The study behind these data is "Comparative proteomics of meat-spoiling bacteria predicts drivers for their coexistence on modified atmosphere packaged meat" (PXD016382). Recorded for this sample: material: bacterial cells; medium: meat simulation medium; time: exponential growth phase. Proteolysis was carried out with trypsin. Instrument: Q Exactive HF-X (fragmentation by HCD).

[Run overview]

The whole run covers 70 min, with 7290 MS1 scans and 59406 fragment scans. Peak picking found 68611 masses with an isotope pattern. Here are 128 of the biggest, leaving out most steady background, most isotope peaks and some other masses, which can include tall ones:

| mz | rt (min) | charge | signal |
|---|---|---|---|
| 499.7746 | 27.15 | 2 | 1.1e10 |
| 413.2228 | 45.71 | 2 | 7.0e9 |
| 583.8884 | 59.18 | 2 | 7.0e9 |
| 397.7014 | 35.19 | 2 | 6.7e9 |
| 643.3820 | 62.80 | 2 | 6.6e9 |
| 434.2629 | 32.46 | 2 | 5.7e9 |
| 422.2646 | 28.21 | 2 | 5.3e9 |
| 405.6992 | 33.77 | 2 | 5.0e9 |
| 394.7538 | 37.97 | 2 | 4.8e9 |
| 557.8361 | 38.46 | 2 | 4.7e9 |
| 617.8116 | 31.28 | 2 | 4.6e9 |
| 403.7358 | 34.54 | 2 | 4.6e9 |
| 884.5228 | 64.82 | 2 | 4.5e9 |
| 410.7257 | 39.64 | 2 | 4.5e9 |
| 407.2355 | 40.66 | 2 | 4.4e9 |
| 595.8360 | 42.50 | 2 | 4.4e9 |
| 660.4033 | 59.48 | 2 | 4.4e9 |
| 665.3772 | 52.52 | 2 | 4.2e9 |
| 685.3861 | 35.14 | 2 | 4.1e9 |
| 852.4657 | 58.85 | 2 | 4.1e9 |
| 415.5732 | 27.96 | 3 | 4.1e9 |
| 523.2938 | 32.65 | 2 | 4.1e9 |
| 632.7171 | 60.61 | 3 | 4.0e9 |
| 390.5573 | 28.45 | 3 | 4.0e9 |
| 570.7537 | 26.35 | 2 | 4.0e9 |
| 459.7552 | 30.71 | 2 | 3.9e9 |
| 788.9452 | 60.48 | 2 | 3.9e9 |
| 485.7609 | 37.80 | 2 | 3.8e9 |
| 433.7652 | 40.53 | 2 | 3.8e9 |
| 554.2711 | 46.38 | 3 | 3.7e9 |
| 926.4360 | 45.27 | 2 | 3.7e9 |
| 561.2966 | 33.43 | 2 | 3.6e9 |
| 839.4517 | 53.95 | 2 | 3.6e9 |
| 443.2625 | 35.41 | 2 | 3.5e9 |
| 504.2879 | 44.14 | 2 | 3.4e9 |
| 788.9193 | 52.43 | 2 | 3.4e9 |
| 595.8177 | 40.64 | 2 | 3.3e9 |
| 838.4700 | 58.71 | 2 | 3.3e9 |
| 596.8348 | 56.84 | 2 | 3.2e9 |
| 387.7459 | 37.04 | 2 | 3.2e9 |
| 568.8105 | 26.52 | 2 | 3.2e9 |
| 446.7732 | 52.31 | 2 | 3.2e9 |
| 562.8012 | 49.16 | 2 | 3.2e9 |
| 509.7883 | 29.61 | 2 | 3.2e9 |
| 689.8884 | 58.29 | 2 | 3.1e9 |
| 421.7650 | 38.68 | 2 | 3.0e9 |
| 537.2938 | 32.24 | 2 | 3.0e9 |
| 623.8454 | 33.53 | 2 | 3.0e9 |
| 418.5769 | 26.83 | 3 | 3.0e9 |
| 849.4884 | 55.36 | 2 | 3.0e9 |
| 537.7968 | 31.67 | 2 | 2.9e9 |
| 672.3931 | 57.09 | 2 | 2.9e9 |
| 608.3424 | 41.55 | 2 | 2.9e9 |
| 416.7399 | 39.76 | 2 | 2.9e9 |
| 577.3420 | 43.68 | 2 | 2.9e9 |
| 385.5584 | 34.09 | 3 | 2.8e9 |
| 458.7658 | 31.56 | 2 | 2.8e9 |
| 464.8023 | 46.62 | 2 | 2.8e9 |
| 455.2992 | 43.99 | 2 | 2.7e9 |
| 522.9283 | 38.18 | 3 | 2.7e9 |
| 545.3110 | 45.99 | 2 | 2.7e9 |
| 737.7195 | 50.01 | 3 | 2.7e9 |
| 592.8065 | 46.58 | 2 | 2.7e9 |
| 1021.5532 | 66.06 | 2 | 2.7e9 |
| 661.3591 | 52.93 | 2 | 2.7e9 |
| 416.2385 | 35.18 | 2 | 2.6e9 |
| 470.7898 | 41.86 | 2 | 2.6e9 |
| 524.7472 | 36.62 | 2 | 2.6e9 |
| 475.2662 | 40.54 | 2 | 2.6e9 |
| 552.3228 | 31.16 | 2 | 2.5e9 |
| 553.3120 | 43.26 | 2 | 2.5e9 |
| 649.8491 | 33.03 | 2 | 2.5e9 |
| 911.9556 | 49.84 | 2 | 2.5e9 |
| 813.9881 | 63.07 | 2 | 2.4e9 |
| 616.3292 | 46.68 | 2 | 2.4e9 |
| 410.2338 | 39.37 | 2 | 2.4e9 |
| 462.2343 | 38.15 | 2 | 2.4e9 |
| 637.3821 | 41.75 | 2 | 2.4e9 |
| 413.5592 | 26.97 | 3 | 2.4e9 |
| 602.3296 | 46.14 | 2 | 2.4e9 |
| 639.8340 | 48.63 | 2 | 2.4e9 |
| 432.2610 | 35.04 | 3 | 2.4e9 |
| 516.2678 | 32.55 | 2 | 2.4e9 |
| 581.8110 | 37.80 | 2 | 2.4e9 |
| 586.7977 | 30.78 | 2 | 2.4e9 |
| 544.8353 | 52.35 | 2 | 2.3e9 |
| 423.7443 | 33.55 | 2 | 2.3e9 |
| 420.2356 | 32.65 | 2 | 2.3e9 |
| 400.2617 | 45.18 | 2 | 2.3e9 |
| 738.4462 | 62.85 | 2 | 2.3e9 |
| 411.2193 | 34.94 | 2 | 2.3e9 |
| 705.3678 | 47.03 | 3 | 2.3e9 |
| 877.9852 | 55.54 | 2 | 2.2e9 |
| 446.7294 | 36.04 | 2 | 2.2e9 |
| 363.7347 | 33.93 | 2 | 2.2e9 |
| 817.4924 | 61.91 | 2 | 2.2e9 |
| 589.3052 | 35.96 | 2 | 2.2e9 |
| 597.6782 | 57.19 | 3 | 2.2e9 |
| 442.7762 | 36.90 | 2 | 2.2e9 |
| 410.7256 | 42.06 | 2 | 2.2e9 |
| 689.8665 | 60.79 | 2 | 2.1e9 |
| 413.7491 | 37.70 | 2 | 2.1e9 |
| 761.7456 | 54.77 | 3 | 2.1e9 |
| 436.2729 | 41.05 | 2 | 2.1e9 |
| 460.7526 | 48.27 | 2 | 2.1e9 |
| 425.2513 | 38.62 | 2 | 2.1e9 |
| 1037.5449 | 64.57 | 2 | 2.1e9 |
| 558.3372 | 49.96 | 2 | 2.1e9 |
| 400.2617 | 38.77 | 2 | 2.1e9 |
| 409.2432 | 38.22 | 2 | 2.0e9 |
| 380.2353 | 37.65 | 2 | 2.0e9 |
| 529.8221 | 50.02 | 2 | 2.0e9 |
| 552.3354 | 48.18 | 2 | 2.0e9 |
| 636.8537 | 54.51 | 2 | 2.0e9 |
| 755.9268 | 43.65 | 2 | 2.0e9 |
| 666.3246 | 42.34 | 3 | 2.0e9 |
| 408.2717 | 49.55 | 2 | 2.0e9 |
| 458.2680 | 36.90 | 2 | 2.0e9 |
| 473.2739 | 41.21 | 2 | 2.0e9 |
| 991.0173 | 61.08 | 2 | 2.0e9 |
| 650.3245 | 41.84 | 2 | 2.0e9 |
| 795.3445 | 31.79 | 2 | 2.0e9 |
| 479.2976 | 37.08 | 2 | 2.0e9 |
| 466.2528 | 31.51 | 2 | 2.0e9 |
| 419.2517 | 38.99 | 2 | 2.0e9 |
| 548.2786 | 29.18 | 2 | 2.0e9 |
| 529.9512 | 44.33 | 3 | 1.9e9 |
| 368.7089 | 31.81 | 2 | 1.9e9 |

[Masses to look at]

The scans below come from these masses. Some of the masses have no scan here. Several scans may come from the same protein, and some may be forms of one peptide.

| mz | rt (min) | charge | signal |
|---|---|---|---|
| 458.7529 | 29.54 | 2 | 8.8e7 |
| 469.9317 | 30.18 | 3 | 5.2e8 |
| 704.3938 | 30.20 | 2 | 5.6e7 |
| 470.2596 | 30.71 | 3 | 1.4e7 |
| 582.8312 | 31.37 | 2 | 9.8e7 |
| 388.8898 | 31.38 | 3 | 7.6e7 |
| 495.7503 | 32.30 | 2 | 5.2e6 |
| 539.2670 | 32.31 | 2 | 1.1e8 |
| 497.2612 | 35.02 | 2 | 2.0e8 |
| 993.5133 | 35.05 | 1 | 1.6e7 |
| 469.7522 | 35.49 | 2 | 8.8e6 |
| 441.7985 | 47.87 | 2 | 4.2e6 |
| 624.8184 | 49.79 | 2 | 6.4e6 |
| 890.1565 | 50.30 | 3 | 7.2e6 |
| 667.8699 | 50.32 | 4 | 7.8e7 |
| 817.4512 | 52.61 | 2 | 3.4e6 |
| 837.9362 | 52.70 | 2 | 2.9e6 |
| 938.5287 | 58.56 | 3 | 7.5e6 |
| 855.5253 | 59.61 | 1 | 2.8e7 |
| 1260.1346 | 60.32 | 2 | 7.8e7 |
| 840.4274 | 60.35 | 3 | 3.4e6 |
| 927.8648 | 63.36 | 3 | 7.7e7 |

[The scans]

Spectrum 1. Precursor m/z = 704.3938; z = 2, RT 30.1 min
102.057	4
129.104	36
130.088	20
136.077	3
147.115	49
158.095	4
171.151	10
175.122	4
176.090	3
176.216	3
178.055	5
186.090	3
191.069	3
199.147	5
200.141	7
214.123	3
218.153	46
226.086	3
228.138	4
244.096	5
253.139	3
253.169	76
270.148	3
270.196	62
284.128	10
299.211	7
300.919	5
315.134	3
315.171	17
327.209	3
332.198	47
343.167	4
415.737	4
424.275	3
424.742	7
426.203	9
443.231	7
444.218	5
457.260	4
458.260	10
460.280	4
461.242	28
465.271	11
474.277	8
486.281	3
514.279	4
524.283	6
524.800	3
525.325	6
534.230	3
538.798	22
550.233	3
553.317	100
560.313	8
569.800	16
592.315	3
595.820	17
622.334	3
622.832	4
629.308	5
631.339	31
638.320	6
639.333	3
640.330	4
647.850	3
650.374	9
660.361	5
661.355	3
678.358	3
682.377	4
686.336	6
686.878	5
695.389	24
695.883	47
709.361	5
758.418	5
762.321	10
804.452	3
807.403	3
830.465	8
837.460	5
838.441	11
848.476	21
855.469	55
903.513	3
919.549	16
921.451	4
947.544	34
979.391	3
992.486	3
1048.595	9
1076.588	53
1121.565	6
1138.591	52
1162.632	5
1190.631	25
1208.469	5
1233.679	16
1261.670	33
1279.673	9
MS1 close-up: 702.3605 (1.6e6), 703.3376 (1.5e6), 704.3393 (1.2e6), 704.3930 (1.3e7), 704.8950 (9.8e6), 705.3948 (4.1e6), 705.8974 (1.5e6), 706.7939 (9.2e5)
Explained peaks:
ion	m/z
y1+ +K	147.115
y2+ +A	218.153
y3+ +N	332.198
y4+ +E	461.242
y5+ +V	560.313
y6+ +T	661.355
y7+ +P	758.418
y8+ +P	855.469
y11+ +PGE	1138.591
y11++	569.800
y12++ +R	647.850
b2+ +LR	270.196
b4+ +PG	424.275
b5+ +E	553.317
b6+ +P	650.374
b8+ +PT	848.476
b8++	424.742
b9+ +V	947.544
b9++	474.277
b10+ +E	1076.588
b10++	538.798
b11+ +N	1190.631
b11++	595.820
b12+ +A	1261.670
b12++	631.339
y1-H2O+	129.104
y1-NH3+	130.088
y2-H2O+	200.141
y3-NH3+	315.171
y4-H2O+	443.231
y4-NH3+	444.218
y8-H2O+	837.460
y8-NH3+	838.441
y11-NH3+	1121.565
y12-NH3++	639.333
b2-NH3+	253.169
b8-H2O+	830.465
b8-H2O++	415.737
b9-H2O++	465.271
b12-H2O++	622.334
b12-NH3++	622.832
a5+	525.325
a9+	919.549
a10+	1048.595
a11+	1162.632
a12+	1233.679
prec-H2O++	695.389
prec-NH3++	695.883
int(NA-CO)	158.095
int(NA)	186.090
int(EN-H2O)	226.086
int(EN)	244.096
int(PGE)	284.128
int(ENA)	315.134
int(VEN)	343.167
int(PPTVEN)	638.320
immonium E	102.057
Proposed peptide: LRPGEPPTVENAK
Estimated confidence: almost certain
Next best: none close

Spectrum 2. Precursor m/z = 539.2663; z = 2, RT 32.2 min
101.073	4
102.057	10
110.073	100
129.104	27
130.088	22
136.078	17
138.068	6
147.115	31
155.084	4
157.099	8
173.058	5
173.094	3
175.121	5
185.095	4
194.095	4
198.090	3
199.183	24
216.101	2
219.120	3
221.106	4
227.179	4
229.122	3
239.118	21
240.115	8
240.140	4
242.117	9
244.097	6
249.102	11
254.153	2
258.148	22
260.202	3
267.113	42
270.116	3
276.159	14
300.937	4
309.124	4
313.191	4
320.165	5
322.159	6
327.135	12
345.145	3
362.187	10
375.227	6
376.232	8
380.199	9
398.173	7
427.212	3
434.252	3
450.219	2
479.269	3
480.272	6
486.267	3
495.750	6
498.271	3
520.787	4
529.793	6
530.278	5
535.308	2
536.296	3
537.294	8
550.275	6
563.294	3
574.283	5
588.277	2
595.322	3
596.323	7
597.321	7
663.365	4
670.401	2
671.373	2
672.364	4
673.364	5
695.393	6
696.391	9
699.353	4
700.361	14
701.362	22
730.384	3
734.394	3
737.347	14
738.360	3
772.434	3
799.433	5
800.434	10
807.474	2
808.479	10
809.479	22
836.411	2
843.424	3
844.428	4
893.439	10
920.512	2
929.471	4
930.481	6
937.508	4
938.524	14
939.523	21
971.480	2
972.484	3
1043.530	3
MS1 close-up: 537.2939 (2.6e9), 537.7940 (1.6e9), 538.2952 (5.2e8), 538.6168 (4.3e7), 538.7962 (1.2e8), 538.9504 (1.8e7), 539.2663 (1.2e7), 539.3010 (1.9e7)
Explained peaks:
ion	m/z
y1+ +R	175.121
y3+ +HD	427.212
y4+ +F	574.283
y5+ +Y	737.347
y6+ +V	836.411
y7+ +G	893.439
y8++ +P	495.750
b2+ +SP	185.095
b3+ +G	242.117
y8-H2O+	972.484
a2+	157.099
int(PGV)	254.153
int(GVY)	320.165
immonium H	110.073
immonium Y	136.078
Proposed peptide: SPGVYFHDR
Estimated confidence: almost certain
Next best: none close

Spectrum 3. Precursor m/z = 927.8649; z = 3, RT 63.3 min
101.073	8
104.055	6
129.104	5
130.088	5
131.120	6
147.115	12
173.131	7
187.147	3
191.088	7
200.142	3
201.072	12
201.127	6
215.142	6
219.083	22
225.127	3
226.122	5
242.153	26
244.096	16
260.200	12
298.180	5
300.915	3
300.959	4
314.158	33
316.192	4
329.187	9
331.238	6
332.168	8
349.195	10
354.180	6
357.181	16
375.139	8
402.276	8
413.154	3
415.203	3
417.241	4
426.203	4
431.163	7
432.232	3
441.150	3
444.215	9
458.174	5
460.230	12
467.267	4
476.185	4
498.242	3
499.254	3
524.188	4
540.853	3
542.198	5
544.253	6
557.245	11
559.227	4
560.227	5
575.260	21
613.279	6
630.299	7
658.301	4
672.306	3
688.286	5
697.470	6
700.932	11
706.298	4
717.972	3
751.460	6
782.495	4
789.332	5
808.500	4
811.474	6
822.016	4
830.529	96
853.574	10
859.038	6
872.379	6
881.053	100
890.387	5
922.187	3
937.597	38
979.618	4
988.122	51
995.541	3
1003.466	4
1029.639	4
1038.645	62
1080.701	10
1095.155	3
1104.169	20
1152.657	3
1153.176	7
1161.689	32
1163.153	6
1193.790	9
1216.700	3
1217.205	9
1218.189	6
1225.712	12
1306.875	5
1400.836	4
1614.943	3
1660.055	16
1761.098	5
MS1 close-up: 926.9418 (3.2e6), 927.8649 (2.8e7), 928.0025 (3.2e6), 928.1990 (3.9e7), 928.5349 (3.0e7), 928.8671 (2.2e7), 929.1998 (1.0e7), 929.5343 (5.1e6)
Explained peaks:
ion	m/z
y1+ +K	147.115
y2+ +I	260.200
y3+ +A	331.238
y4+ +A	402.276
y7+ +PVV	697.470
y8+ +R	853.574
y10+ +NI	1080.701
y10++	540.853
y11+ +I	1193.790
y12+ +L	1306.875
y13++ +Q	717.972
y15+ +PQ	1660.055
y15++	830.529
y16+ +T	1761.098
y16++	881.053
y17++ +I	937.597
y18++ +T	988.122
y19++ +T	1038.645
y20++ +M	1104.169
y21++ +D	1161.689
y22++ +Q	1225.712
b2+ +MS	219.083
b3+ +I	332.168
b4+ +Q	460.230
b5+ +D	575.260
b6+ +M	706.298
y1-H2O+	129.104
y1-NH3+	130.088
y15-NH3++	822.016
y19-H2O++	1029.639
y20-H2O++	1095.155
y21-NH3++	1153.176
y22-H2O++	1216.700
y22-NH3++	1217.205
b2-H2O+	201.072
b3-H2O+	314.158
b5-H2O+	557.245
b6-H2O+	688.286
b7-H2O+	789.332
b8-H2O+	890.387
b9-H2O+	1003.466
a2+	191.088
a4+	432.232
prec-NH3+++	922.187
int(SI-CO)	173.131
int(TI-CO)	187.147
int(SI)	201.127
int(TI)	215.142
int(PQ)	226.122
int(IQ)	242.153
int(QD)	244.096
int(TTI-H2O)	298.180
int(TTI)	316.192
int(SIQ)	329.187
int(PQQ)	354.180
int(IQD)	357.181
int(QDM)	375.139
int(TTIT)	417.241
int(SIQD)	444.215
int(PQQL)	467.267
int(QDMT)	476.185
immonium Q	101.073
immonium M	104.055
Proposed peptide: MSIQDMTTITPQQLINIRPVVAAIK
Estimated confidence: almost certain
Next best: none close

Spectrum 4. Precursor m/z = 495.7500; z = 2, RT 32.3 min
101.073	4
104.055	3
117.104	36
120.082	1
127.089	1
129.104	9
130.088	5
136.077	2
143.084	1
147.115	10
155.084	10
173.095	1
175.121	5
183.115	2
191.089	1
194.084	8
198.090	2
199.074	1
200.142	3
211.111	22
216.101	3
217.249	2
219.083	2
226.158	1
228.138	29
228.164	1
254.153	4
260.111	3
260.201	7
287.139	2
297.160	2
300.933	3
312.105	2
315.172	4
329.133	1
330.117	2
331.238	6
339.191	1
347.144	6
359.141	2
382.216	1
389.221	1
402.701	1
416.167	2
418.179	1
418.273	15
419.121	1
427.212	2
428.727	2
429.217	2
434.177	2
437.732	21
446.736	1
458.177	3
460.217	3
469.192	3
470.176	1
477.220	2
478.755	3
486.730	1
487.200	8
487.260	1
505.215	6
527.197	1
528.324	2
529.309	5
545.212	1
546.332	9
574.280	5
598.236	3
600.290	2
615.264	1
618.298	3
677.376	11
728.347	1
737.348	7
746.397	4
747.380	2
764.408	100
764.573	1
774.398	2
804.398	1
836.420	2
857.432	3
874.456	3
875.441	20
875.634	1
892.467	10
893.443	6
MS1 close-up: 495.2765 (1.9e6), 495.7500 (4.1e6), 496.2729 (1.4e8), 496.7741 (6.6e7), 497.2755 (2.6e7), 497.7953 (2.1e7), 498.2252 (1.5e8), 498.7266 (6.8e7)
Against scan 2, the neutral mass is about 87.03 Da lighter. The two peak together, so the shorter may have broken off the longer in the ion source. The peaks in common include that scan's y1+, y3+, y4+, y5+, y6+ and y7+. Moved by the same mass: that scan's b3+ to 155.084 (b2+ here).
Explained peaks:
ion	m/z
y1+ +R	175.121
y3+ +HD	427.212
y4+ +F	574.280
y5+ +Y	737.348
y6+ +V	836.420
y7+ +G	893.443
b2+ +PG	155.084
b3+ +V	254.153
a2+	127.089
a3+	226.158
immonium F	120.082
immonium Y	136.077
Proposed peptide: PGVYFHDR
Estimated confidence: highly likely
Next best: none close

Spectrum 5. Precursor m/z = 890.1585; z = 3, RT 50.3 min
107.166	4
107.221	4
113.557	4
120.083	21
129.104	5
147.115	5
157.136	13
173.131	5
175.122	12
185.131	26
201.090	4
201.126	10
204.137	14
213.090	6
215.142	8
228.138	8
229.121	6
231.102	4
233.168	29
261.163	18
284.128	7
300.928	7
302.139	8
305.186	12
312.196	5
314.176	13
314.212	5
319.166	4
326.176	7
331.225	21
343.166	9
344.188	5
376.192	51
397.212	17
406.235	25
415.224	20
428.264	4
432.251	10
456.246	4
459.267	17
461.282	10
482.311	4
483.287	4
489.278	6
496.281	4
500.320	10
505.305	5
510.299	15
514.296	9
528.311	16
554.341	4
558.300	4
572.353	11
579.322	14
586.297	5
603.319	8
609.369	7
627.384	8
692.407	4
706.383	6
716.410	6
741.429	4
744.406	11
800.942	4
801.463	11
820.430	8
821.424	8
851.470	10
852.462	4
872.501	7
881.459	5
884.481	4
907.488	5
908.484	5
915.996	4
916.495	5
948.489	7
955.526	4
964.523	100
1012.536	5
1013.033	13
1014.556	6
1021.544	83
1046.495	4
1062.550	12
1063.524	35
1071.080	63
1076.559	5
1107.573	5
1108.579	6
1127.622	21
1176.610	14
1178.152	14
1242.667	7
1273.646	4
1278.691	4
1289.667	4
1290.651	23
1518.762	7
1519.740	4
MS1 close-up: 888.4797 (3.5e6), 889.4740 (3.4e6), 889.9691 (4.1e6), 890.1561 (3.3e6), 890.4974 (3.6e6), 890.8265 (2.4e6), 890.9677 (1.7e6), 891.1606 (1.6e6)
Explained peaks:
ion	m/z
y1+ +R	175.122
y2+ +R	331.225
y6+	801.463
y7+ +D	916.495
y14++	800.942
y15++ +T	851.470
y16++ +E	915.996
y17++ +P	964.523
y18++ +N	1021.544
y19++ +V	1071.080
y20++ +L	1127.622
y21++ +T	1178.152
y22++ +E	1242.667
y23+++ +A	852.462
b2+ +LA	185.131
b3+ +E	314.176
b4+ +T	415.224
b5+ +L	528.311
b6+ +V	627.384
b7+ +N	741.429
y16-NH3++	907.488
y18-H2O++	1012.536
y18-NH3++	1013.033
b4-H2O+	397.212
b5-H2O+	510.299
b6-H2O+	609.369
a2+	157.136
prec-NH3+++	884.481
int(AE)	201.090
int(LD-CO)	201.126
int(ET-H2O)	213.090
int(TL)	215.142
int(LD)	229.121
int(ET)	231.102
int(AET-H2O)	284.128
int(AET)	302.139
int(TLV)	314.212
int(ETL-H2O)	326.176
int(ETL)	344.188
Proposed peptide: LAETLVNPETGEIVASKDEILDRR
Estimated confidence: almost certain
Next best: none close

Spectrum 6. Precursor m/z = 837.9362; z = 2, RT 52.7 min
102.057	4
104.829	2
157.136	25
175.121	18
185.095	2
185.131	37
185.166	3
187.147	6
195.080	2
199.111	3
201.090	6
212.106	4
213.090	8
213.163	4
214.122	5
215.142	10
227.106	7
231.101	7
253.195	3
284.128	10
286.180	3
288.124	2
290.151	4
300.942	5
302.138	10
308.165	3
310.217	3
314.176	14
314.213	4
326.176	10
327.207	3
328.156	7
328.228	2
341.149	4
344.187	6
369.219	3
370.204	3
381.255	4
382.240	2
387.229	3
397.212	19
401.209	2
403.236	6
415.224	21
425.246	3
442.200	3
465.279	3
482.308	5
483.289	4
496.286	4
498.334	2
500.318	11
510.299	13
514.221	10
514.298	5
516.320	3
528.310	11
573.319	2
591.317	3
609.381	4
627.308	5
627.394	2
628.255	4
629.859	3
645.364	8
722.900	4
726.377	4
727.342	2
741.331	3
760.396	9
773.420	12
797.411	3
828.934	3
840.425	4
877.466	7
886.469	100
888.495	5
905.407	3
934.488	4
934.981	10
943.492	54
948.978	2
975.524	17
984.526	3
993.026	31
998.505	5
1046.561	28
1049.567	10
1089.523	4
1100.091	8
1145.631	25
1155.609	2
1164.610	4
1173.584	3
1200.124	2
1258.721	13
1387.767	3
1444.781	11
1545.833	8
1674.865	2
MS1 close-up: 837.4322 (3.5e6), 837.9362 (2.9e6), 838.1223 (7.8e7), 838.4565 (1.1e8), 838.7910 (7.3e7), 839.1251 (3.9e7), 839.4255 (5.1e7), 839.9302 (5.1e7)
Explained peaks:
ion	m/z
y1+ +R	175.121
y2+ +D	290.151
y3+ +L	403.236
y4+ +I	516.320
y5+ +E	645.364
y6+ +D	760.396
y7+ +K	888.495
y8+ +S	975.524
y9+ +A	1046.561
y10+ +V	1145.631
y10++	573.319
y11+ +I	1258.721
y11++	629.859
y12+ +E	1387.767
y13+ +G	1444.781
y13++	722.900
y14+ +T	1545.833
y14++	773.420
b2+ +ET	231.101
b3+ +G	288.124
b2-H2O+	213.090
a1+	102.057
prec-H2O++	828.934
int(TGEI)	401.209
Proposed peptide: ETGEIVASKDEILDR
Estimated confidence: highly likely
Next best: none close

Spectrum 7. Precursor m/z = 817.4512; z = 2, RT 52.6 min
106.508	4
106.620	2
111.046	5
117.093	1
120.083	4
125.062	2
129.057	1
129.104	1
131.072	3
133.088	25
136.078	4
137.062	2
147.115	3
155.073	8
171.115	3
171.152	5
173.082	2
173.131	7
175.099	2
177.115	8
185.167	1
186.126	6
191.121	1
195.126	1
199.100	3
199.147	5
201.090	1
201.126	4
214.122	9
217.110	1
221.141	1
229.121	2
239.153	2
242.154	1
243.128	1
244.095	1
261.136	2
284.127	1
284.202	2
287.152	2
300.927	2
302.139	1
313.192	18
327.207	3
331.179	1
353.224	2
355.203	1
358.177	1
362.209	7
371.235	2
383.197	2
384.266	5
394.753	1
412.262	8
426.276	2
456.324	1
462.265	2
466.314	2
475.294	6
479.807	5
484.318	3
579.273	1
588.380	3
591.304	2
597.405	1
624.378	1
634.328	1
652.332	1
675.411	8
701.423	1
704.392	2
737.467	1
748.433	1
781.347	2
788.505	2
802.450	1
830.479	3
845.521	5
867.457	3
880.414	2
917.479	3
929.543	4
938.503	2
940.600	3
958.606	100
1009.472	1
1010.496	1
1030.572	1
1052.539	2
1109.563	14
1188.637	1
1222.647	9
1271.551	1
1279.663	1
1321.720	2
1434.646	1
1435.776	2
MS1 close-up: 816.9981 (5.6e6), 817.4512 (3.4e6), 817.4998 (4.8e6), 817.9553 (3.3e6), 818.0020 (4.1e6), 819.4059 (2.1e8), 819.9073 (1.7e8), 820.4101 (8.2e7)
Explained peaks:
ion	m/z
y1+ +K	147.115
y4+ +DTV	462.265
y5+ +E	591.304
y6+ +L	704.392
y7+ +Y	867.457
y8+ +A	938.503
y9+ +N	1052.539
y10+ +G	1109.563
y11+ +I	1222.647
y12+ +V	1321.720
y13+ +N	1435.776
b2+ +VV	199.147
b3+ +N	313.192
b4+ +V	412.262
y1-H2O+	129.104
a2+	171.152
a4+	384.266
immonium Y	136.078
Proposed peptide: VVNVIGNAYLEDTVK
Estimated confidence: highly likely
Next best: none close

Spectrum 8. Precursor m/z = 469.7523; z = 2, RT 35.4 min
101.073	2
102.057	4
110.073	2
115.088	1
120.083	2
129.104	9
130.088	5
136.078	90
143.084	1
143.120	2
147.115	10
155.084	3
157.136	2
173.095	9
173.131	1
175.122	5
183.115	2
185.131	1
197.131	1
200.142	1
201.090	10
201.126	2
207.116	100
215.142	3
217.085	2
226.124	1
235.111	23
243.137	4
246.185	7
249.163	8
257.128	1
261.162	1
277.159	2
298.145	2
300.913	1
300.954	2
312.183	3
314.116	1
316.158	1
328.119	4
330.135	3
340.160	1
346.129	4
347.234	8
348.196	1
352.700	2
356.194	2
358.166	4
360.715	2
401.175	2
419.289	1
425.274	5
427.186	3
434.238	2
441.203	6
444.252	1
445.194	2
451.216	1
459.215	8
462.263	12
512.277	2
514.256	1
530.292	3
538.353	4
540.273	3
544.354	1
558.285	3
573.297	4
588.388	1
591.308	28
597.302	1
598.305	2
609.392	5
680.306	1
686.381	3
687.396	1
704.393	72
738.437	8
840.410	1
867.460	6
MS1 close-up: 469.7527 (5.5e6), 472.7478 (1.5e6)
Compared with scan 7, the neutral mass is about 695.40 Da lighter. Shared peaks include scan 7's y1+, y4+, y5+, y6+ and y7+.
Explained peaks:
ion	m/z
y1+ +K	147.115
y2+ +V	246.185
y3+ +T	347.234
y4+ +D	462.263
y5+ +E	591.308
y6+ +L	704.393
y6++	352.700
y7+ +Y	867.460
b2+ +AY	235.111
b3+ +L	348.196
y1-H2O+	129.104
y1-NH3+	130.088
y4-H2O+	444.252
y5-H2O+	573.297
y6-H2O+	686.381
a2+	207.116
int(TV-CO)	173.131
int(TV-H2O)	183.115
int(TV)	201.126
int(LE-CO)	215.142
int(DT)	217.085
int(LE)	243.137
int(YL-CO)	249.163
int(YL)	277.159
int(DTV-H2O)	298.145
int(DTV)	316.158
int(EDT-H2O)	328.119
int(EDT)	346.129
int(LED)	358.166
int(LEDT)	459.215
immonium E	102.057
immonium Y	136.078
Proposed peptide: AYLEDTVK
Estimated confidence: almost certain
Next best: none close

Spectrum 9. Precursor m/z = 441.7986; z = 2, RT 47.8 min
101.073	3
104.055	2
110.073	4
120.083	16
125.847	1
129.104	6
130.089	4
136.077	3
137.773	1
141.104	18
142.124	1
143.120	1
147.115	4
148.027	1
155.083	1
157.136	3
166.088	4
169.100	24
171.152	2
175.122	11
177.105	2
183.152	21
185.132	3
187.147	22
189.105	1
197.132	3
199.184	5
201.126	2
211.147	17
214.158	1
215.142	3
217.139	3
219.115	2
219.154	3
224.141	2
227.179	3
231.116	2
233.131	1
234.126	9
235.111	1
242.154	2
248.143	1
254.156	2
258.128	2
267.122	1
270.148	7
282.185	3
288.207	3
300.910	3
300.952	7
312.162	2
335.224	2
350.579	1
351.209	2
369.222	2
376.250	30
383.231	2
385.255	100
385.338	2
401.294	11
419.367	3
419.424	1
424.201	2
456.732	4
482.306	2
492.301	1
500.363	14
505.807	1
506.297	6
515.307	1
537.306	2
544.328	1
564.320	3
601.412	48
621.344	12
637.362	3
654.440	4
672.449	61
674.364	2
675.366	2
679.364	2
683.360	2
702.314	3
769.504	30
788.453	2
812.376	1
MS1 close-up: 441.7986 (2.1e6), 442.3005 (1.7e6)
Explained peaks:
ion	m/z
y1+ +R	175.122
y2+ +L	288.207
y3+ +L	401.294
y4+ +V	500.363
y5+ +T	601.412
y6+ +A	672.449
y7+ +P	769.504
y7++	385.255
b2+ +LP	211.147
b3+ +A	282.185
b4+ +T	383.231
b5+ +V	482.306
y6-H2O+	654.440
y7-H2O++	376.250
a2+	183.152
int(PA-CO)	141.104
int(PA)	169.100
int(LL-CO)	199.184
int(TV)	201.126
int(LL)	227.179
int(PAT)	270.148
int(PATV)	369.222
Proposed peptide: LPATVLLR
Estimated confidence: almost certain
Next best: none close

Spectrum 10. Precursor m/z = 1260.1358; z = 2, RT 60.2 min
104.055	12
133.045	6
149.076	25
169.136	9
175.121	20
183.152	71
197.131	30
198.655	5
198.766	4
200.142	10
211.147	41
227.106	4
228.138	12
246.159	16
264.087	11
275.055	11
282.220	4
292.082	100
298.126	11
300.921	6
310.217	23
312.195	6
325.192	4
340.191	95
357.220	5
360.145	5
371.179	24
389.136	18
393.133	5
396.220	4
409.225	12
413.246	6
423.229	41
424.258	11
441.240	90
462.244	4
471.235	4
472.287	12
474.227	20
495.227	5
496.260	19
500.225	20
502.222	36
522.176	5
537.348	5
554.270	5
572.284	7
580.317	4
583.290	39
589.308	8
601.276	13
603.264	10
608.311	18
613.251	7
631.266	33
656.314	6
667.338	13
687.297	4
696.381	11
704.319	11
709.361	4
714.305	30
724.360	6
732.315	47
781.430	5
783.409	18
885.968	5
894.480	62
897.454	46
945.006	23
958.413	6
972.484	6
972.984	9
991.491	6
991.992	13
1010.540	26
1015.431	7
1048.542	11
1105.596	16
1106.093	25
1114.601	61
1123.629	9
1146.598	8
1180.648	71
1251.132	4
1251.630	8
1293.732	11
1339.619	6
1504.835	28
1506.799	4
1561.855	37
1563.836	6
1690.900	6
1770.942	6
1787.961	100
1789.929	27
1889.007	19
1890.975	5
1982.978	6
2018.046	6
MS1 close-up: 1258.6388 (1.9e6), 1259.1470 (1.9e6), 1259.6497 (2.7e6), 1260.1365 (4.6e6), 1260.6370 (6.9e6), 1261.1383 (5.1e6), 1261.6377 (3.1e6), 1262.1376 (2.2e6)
Explained peaks:
ion	m/z
y1+ +R	175.121
y2+ +A	246.159
y3+ +Y	409.225
y4+ +S	496.260
y5+ +S	583.290
y6+ +L	696.381
y7+ +S	783.409
y8+ +N	897.454
y9+ +I	1010.540
y10+ +L	1123.629
y11+ +G	1180.648
y12+ +I	1293.732
y14+ +PN	1504.835
y15+ +G	1561.855
y15++	781.430
y16+ +E	1690.900
y17+ +P	1787.961
y17++	894.480
y18+ +T	1889.007
y18++	945.006
y19+ +E	2018.046
y21++ +PI	1114.601
b2+ +MC[+57.0215]	292.082
b3+ +P	389.136
b4+ +I	502.222
b5+ +E	631.266
b6+ +T	732.315
b8+ +PE	958.413
b9+ +G	1015.431
b12+ +PNI	1339.619
y17-NH3++	885.968
y21-NH3++	1106.093
b5-H2O+	613.251
b6-H2O+	714.305
a2+	264.087
a4+	474.227
a6+	704.319
prec-H2O++	1251.132
prec-NH3++	1251.630
int(PI-CO)	183.152
int(NI-CO)	200.142
int(PI)	211.147
int(PE)	227.106
int(NI)	228.138
int(PNI)	325.192
int(PIE)	340.191
int(C[+57.0215]PI)	371.179
int(PIET)	441.240
int(PEGPN)	495.227
int(C[+57.0215]PIE)	500.225
int(PEGPNI)	608.311
int(PIETPE)	667.338
immonium M	104.055
immonium C(cam)	133.045
Proposed peptide: MC[+57.0215]PIETPEGPNIGLINSLSSYAR
Estimated confidence: almost certain
Next best: none close

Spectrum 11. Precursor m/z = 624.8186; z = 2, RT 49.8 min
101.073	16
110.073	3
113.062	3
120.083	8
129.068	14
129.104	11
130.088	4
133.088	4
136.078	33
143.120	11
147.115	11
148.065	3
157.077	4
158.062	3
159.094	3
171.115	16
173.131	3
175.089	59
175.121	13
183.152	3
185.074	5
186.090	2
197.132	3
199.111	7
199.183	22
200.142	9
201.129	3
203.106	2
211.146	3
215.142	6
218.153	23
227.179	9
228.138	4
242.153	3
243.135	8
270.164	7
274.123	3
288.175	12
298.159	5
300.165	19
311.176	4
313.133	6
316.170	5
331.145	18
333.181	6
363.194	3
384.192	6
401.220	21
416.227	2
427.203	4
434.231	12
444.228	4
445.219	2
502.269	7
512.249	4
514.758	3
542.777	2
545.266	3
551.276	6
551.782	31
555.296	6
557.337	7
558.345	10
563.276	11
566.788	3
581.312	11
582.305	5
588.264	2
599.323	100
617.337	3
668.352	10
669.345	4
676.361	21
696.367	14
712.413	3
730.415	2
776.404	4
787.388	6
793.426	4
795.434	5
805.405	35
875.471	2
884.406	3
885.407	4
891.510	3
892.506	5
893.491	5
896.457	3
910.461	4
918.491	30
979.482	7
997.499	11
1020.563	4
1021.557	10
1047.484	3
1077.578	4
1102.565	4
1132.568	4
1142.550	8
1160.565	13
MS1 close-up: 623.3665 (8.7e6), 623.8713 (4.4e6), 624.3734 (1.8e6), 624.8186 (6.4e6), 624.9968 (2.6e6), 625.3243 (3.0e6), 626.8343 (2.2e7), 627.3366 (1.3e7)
Explained peaks:
ion	m/z
y1+ +K	147.115
y2+ +A	218.153
y3+ +D	333.181
y4+ +T	434.231
y5+ +E	563.276
y6+ +L	676.361
y7+ +E	805.405
y8+ +L	918.491
b2+ +GA	129.068
b3+ +W[+15.9949]	331.145
b4+ +L	444.228
y1-H2O+	129.104
y1-NH3+	130.088
y2-H2O+	200.142
y2-NH3+	201.129
y5-H2O+	545.266
y7-H2O+	787.388
y9-H2O+	1102.565
y9-H2O++	551.782
b3-H2O+	313.133
b6-H2O+	668.352
a2+	101.073
immonium W	159.094
Proposed peptide: GAW[+15.9949]LELETDAK
Estimated confidence: highly likely
Next best: none close

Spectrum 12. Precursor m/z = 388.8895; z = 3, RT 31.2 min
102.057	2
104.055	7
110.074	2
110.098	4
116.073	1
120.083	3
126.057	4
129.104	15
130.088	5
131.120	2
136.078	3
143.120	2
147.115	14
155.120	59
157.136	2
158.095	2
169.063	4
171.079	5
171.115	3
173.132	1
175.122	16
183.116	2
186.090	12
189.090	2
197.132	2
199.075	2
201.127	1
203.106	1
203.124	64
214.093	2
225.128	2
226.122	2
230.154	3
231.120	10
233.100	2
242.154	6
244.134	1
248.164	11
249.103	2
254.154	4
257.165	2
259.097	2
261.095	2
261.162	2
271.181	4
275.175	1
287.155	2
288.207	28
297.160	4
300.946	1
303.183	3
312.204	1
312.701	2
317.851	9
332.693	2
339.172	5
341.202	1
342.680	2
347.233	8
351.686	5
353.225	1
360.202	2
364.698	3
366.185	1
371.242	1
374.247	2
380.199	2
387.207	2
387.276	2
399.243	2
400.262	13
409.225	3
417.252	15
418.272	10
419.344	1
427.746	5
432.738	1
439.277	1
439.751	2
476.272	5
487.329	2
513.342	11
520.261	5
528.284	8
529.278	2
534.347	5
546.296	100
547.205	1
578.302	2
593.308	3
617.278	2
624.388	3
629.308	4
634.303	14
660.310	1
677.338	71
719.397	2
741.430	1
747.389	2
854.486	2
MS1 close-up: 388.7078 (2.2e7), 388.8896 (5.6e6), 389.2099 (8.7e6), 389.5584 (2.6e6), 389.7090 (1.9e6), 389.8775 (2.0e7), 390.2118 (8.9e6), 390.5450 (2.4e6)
Explained peaks:
ion	m/z
y1+ +K	147.115
y2+ +T	248.164
y3+ +V	347.233
y4+ +A	418.272
b4+	520.261
b5+ +N	634.303
b6+ +L	747.389
y1-H2O+	129.104
y1-NH3+	130.088
y2-H2O+	230.154
y2-NH3++	116.073
y4-H2O+	400.262
y4-NH3++	201.127
y5-H2O+	513.342
b2-NH3+	287.155
b5-NH3+	617.278
a6+	719.397
immonium E	102.057
immonium F	120.083
Proposed peptide: FRSENLAVTK
Estimated confidence: almost certain
Next best: none close
Apparently also in the isolation window: ESPTEHLINK (3+), giving y2+ 261.162, y3+ 374.247, y4+ 487.329, y5+ 624.388, y7+ 854.486

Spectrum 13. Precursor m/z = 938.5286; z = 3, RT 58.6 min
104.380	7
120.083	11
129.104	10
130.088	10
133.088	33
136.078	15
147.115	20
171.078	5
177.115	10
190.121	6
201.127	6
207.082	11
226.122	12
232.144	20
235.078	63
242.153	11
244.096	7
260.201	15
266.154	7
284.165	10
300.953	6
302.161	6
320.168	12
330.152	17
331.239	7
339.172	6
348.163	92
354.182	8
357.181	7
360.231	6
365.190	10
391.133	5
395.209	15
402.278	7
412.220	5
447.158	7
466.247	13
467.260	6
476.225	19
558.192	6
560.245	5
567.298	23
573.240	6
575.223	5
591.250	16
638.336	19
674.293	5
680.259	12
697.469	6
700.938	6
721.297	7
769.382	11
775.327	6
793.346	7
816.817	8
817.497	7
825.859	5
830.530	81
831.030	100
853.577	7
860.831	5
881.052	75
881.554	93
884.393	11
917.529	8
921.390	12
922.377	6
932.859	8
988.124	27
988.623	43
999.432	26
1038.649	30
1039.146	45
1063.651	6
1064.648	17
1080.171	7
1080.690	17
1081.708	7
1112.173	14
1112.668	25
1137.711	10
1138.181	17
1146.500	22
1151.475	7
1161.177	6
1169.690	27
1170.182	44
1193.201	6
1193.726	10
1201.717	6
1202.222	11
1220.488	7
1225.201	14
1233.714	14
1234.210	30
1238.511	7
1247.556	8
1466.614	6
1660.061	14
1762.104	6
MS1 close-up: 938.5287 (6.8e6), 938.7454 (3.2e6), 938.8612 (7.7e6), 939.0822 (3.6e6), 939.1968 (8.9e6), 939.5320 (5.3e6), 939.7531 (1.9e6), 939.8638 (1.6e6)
Against scan 3, this peptide measures about 31.99 Da heavier. Shared peaks include that scan's y4+, y7+, y8+, y15+, y15++, y16++, y18++ and y19++.
Explained peaks:
ion	m/z
y1+ +K	147.115
y2+ +I	260.201
y3+ +A	331.239
y4+ +A	402.278
y7+ +PVV	697.469
y8+ +R	853.577
y15+	1660.061
y15++	830.530
y16++ +T	881.052
y18++ +TI	988.124
y19++ +T	1038.649
y20++ +M[+15.9949]	1112.173
y21++ +D	1169.690
y22++ +Q	1233.714
b2+ +M[+15.9949]S	235.078
b3+ +I	348.163
b4+ +Q	476.225
b5+ +D	591.250
y1-H2O+	129.104
y1-NH3+	130.088
y20-CH4SO++	1080.171
y21-NH3++	1161.177
y22-CH4SO++	1201.717
y22-NH3++	1225.201
b2-CH4SO+	171.078
b3-CH4SO+	284.165
b3-H2O+	330.152
b5-H2O+	573.240
b6-CH4SO+	674.293
b8-H2O+	922.377
a2+	207.082
a3+	320.168
prec-NH3+++	932.859
int(VAA)	242.153
int(PQQ)	354.182
int(IQD)	357.181
int(QDM[+15.9949])	391.133
y15++ isotope	831.030
y16++ isotope	881.554
y18++ isotope	988.623
y19++ isotope	1039.146
y20++ isotope	1112.668
y21++ isotope	1170.182
y22-CH4SO++ isotope	1202.222
y22++ isotope	1234.210
Proposed peptide: M[+15.9949]SIQDM[+15.9949]TTITPQQLINIRPVVAAIK
Estimated confidence: almost certain
Next best: none close

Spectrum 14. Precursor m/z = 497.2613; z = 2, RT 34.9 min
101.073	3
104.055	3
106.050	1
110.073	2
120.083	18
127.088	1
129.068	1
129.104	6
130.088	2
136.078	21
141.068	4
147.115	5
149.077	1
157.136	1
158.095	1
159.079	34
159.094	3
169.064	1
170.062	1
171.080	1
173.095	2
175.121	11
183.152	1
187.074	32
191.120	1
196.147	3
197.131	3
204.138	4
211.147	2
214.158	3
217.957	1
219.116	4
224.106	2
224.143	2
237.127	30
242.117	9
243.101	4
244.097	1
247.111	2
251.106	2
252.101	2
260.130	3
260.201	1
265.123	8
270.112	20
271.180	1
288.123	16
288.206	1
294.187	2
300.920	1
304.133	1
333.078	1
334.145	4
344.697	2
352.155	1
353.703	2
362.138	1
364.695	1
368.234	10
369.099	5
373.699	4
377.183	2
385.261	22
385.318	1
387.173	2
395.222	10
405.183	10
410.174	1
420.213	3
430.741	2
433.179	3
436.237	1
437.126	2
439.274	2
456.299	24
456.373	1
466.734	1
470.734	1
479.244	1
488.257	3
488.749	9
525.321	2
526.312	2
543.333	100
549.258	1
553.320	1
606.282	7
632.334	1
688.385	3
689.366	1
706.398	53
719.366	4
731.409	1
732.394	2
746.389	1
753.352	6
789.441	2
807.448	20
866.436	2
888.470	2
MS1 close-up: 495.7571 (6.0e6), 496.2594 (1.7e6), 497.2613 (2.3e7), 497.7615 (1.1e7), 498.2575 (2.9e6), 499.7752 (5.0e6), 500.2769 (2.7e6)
Explained peaks:
ion	m/z
y1+ +R	175.121
y2+ +L	288.206
y3+ +P	385.261
y4+ +A	456.299
y5+ +S	543.333
y6+ +Y	706.398
y6++	353.703
y7+ +T	807.448
b2+ +DA	187.074
b3+ +T	288.123
y1-NH3+	158.095
y2-NH3+	271.180
y3-NH3+	368.234
y4-NH3+	439.274
y5-H2O+	525.321
y6-H2O+	688.385
y6-NH3+	689.366
y6-H2O++	344.697
y7-H2O+	789.441
y7-H2O++	395.222
y8-H2O++	430.741
b2-H2O+	169.064
b3-H2O+	270.112
b4-H2O+	433.179
a2+	159.079
a3+	260.130
prec-H2O++	488.257
prec-NH3++	488.749
int(AT)	173.095
int(PL-CO)	183.152
int(PL)	211.147
int(TY-CO)	237.127
int(TY-H2O)	247.111
int(YS)	251.106
int(TY)	265.123
int(TYS-H2O)	334.145
int(TYS)	352.155
immonium Y	136.078
Proposed peptide: DATYSAPLR
Estimated confidence: almost certain
Next best: none close
Apparently also in the isolation window: QLFGESEGK (2+), giving y1+ 147.115, y2+ 204.138, y4+ 420.213, y5+ 549.258, y6+ 606.282, y7+ 753.352, y8+ 866.436

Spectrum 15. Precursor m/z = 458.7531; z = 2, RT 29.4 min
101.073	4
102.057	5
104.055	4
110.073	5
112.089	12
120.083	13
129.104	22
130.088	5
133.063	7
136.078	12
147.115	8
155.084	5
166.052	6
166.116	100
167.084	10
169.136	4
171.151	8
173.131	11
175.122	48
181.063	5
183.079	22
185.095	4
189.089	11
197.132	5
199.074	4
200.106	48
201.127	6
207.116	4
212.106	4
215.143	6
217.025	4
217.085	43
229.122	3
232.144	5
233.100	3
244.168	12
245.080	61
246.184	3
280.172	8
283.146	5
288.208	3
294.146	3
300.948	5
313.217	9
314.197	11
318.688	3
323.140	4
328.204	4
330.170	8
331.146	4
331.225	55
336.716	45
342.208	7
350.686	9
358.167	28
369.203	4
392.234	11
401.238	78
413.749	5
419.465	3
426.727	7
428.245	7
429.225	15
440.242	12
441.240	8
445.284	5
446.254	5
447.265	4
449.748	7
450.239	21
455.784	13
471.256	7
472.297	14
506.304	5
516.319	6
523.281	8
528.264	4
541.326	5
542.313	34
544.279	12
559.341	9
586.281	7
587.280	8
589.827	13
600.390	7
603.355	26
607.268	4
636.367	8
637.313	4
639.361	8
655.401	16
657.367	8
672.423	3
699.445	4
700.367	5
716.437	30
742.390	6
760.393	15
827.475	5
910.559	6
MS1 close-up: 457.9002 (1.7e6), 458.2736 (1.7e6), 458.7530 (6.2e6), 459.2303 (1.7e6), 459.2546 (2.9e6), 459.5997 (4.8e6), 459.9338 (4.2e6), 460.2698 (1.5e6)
Explained peaks:
ion	m/z
y1+ +R	175.122
y2+ +R	331.225
y3+ +D	446.254
y4+ +L	559.341
y4++	280.172
y5+ +I	672.423
y5++	336.716
y6++ +E	401.238
b2+ +DE	245.080
b3+ +I	358.167
b4+ +L	471.256
b5+ +D	586.281
b6+ +R	742.390
y2-H2O+	313.217
y2-NH3+	314.197
y3-H2O+	428.245
y3-NH3+	429.225
y4-H2O+	541.326
y4-NH3+	542.313
y5-NH3+	655.401
y5-NH3++	328.204
y6-H2O++	392.234
a2+	217.085
a3+	330.170
prec-H2O++	449.748
prec-NH3++	450.239
int(LD-CO)	201.127
int(LD)	229.122
int(ILD)	342.208
immonium E	102.057
immonium R-NH3	112.089
Proposed peptide: DEILDRR
Estimated confidence: almost certain
Next best: none close
Apparently also in the isolation window: AQISAAQVK (2+), giving y1+ 147.115, b2+ 200.106, y2+ 246.184, y4+ 445.284, y5+ 516.319, y6+ 603.355, y7+ 716.437

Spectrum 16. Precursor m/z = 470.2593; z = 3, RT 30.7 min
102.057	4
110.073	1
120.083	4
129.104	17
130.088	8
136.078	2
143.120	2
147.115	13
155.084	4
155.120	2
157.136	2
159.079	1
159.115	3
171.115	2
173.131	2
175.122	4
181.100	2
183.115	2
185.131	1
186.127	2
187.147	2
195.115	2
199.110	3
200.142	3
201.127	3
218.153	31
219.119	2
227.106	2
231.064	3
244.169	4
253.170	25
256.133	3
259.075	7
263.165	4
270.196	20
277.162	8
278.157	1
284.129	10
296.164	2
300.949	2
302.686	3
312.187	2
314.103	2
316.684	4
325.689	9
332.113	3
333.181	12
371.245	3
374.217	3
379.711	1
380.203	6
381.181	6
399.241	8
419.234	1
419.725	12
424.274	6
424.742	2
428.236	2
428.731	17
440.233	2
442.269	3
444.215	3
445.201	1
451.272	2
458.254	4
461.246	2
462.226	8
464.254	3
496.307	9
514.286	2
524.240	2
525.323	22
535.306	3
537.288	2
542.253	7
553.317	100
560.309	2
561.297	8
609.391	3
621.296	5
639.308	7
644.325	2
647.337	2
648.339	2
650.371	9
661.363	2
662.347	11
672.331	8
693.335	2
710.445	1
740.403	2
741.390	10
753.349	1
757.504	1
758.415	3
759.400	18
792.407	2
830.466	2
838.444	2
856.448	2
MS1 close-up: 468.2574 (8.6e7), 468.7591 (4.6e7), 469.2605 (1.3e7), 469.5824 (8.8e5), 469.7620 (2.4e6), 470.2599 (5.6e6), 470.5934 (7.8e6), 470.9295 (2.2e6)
Relative to scan 1, the neutral mass is about 0.98 Da heavier. Shared peaks include scan 1's b2+, b4+, b5+, b6+, b8++, y1+ and y2+. Shifted by that mass: scan 1's y3+ to 333.181, y4+ to 462.226, y5+ to 561.297, y6+ to 662.347, y7+ to 759.400.
Explained peaks:
ion	m/z
y1+ +K	147.115
y2+ +A	218.153
y3+ +N[+0.9840]	333.181
y4+ +E	462.226
y5+ +V	561.297
y6+ +T	662.347
y7+ +P	759.400
y7++	380.203
y8+ +P	856.448
y8++	428.731
y12++	648.339
b2+ +LR	270.196
b4+ +PG	424.274
b5+ +E	553.317
b5++	277.162
b6+ +P	650.371
b6++	325.689
b7++ +P	374.217
b8++ +T	424.742
y1-H2O+	129.104
y1-NH3+	130.088
y2-H2O+	200.142
y2-NH3+	201.127
y4-H2O+	444.215
y4-NH3+	445.201
y7-H2O+	741.390
y8-H2O+	838.444
y8-H2O++	419.725
b2-NH3+	253.170
b3-H2O++	175.122
b5-H2O+	535.306
b6-H2O++	316.684
b8-H2O+	830.466
a5+	525.323
prec-H2O+++	464.254
int(PG)	155.084
int(PT-CO)	171.115
int(PT-H2O)	181.100
int(PP)	195.115
int(PT)	199.110
int(EP)	227.106
int(PGE)	284.129
int(PPT)	296.164
int(PGEP)	381.181
int(RPGE)	440.233
int(PTVEN[+0.9840])	542.253
int(PPTVEN[+0.9840])	639.308
immonium E	102.057
Proposed peptide: LRPGEPPTVEN[+0.9840]AK
Estimated confidence: almost certain
Next best: none close

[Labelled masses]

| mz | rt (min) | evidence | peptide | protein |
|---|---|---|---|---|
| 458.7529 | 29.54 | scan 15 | DEILDRR | rpoB |
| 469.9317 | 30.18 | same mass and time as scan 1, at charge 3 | LRPGEPPTVENAK | rpoB |
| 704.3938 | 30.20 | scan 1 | LRPGEPPTVENAK | rpoB |
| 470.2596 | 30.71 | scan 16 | LRPGEPPTVEN[+0.9840]AK | rpoB |
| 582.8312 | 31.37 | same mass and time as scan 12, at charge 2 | FRSENLAVTK | rpoB |
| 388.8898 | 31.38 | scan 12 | FRSENLAVTK | rpoB |
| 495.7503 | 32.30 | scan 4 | PGVYFHDR | rpoB |
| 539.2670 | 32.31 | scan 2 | SPGVYFHDR | rpoB |
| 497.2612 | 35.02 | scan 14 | DATYSAPLR | rpoB |
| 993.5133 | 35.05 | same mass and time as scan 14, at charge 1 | DATYSAPLR | rpoB |
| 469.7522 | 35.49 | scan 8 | AYLEDTVK | rpoB |
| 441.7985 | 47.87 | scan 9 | LPATVLLR | rpoB |
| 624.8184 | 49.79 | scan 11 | GAW[+15.9949]LELETDAK | rpoB |
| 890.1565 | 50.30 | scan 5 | LAETLVNPETGEIVASKDEILDRR | rpoB |
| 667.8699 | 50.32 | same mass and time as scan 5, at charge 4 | LAETLVNPETGEIVASKDEILDRR | rpoB |
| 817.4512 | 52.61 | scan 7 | VVNVIGNAYLEDTVK | rpoB |
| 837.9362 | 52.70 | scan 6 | ETGEIVASKDEILDR | rpoB |
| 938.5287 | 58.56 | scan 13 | M[+15.9949]SIQDM[+15.9949]TTITPQQLINIRPVVAAIK | rpoB |
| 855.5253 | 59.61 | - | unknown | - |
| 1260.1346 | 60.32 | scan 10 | MC[+57.0215]PIETPEGPNIGLINSLSSYAR | rpoB |
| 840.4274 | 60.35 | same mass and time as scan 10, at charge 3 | MC[+57.0215]PIETPEGPNIGLINSLSSYAR | rpoB |
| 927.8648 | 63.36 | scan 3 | MSIQDMTTITPQQLINIRPVVAAIK | rpoB |

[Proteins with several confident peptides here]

- Scans 1, 2, 3, 4, 5, 6, 7, 8, 9, 10, 11, 12, 13, 14, 15 and 16: 14 peptides of DNA-directed RNA polymerase subunit beta (rpoB, A0A1D2JV75). These scans cover residues 85-93, 141-149, 167-177, 190-197, 240-252, 290-313, 358-372, 433-457, 512-534 and 594-603 of its 1186 residues.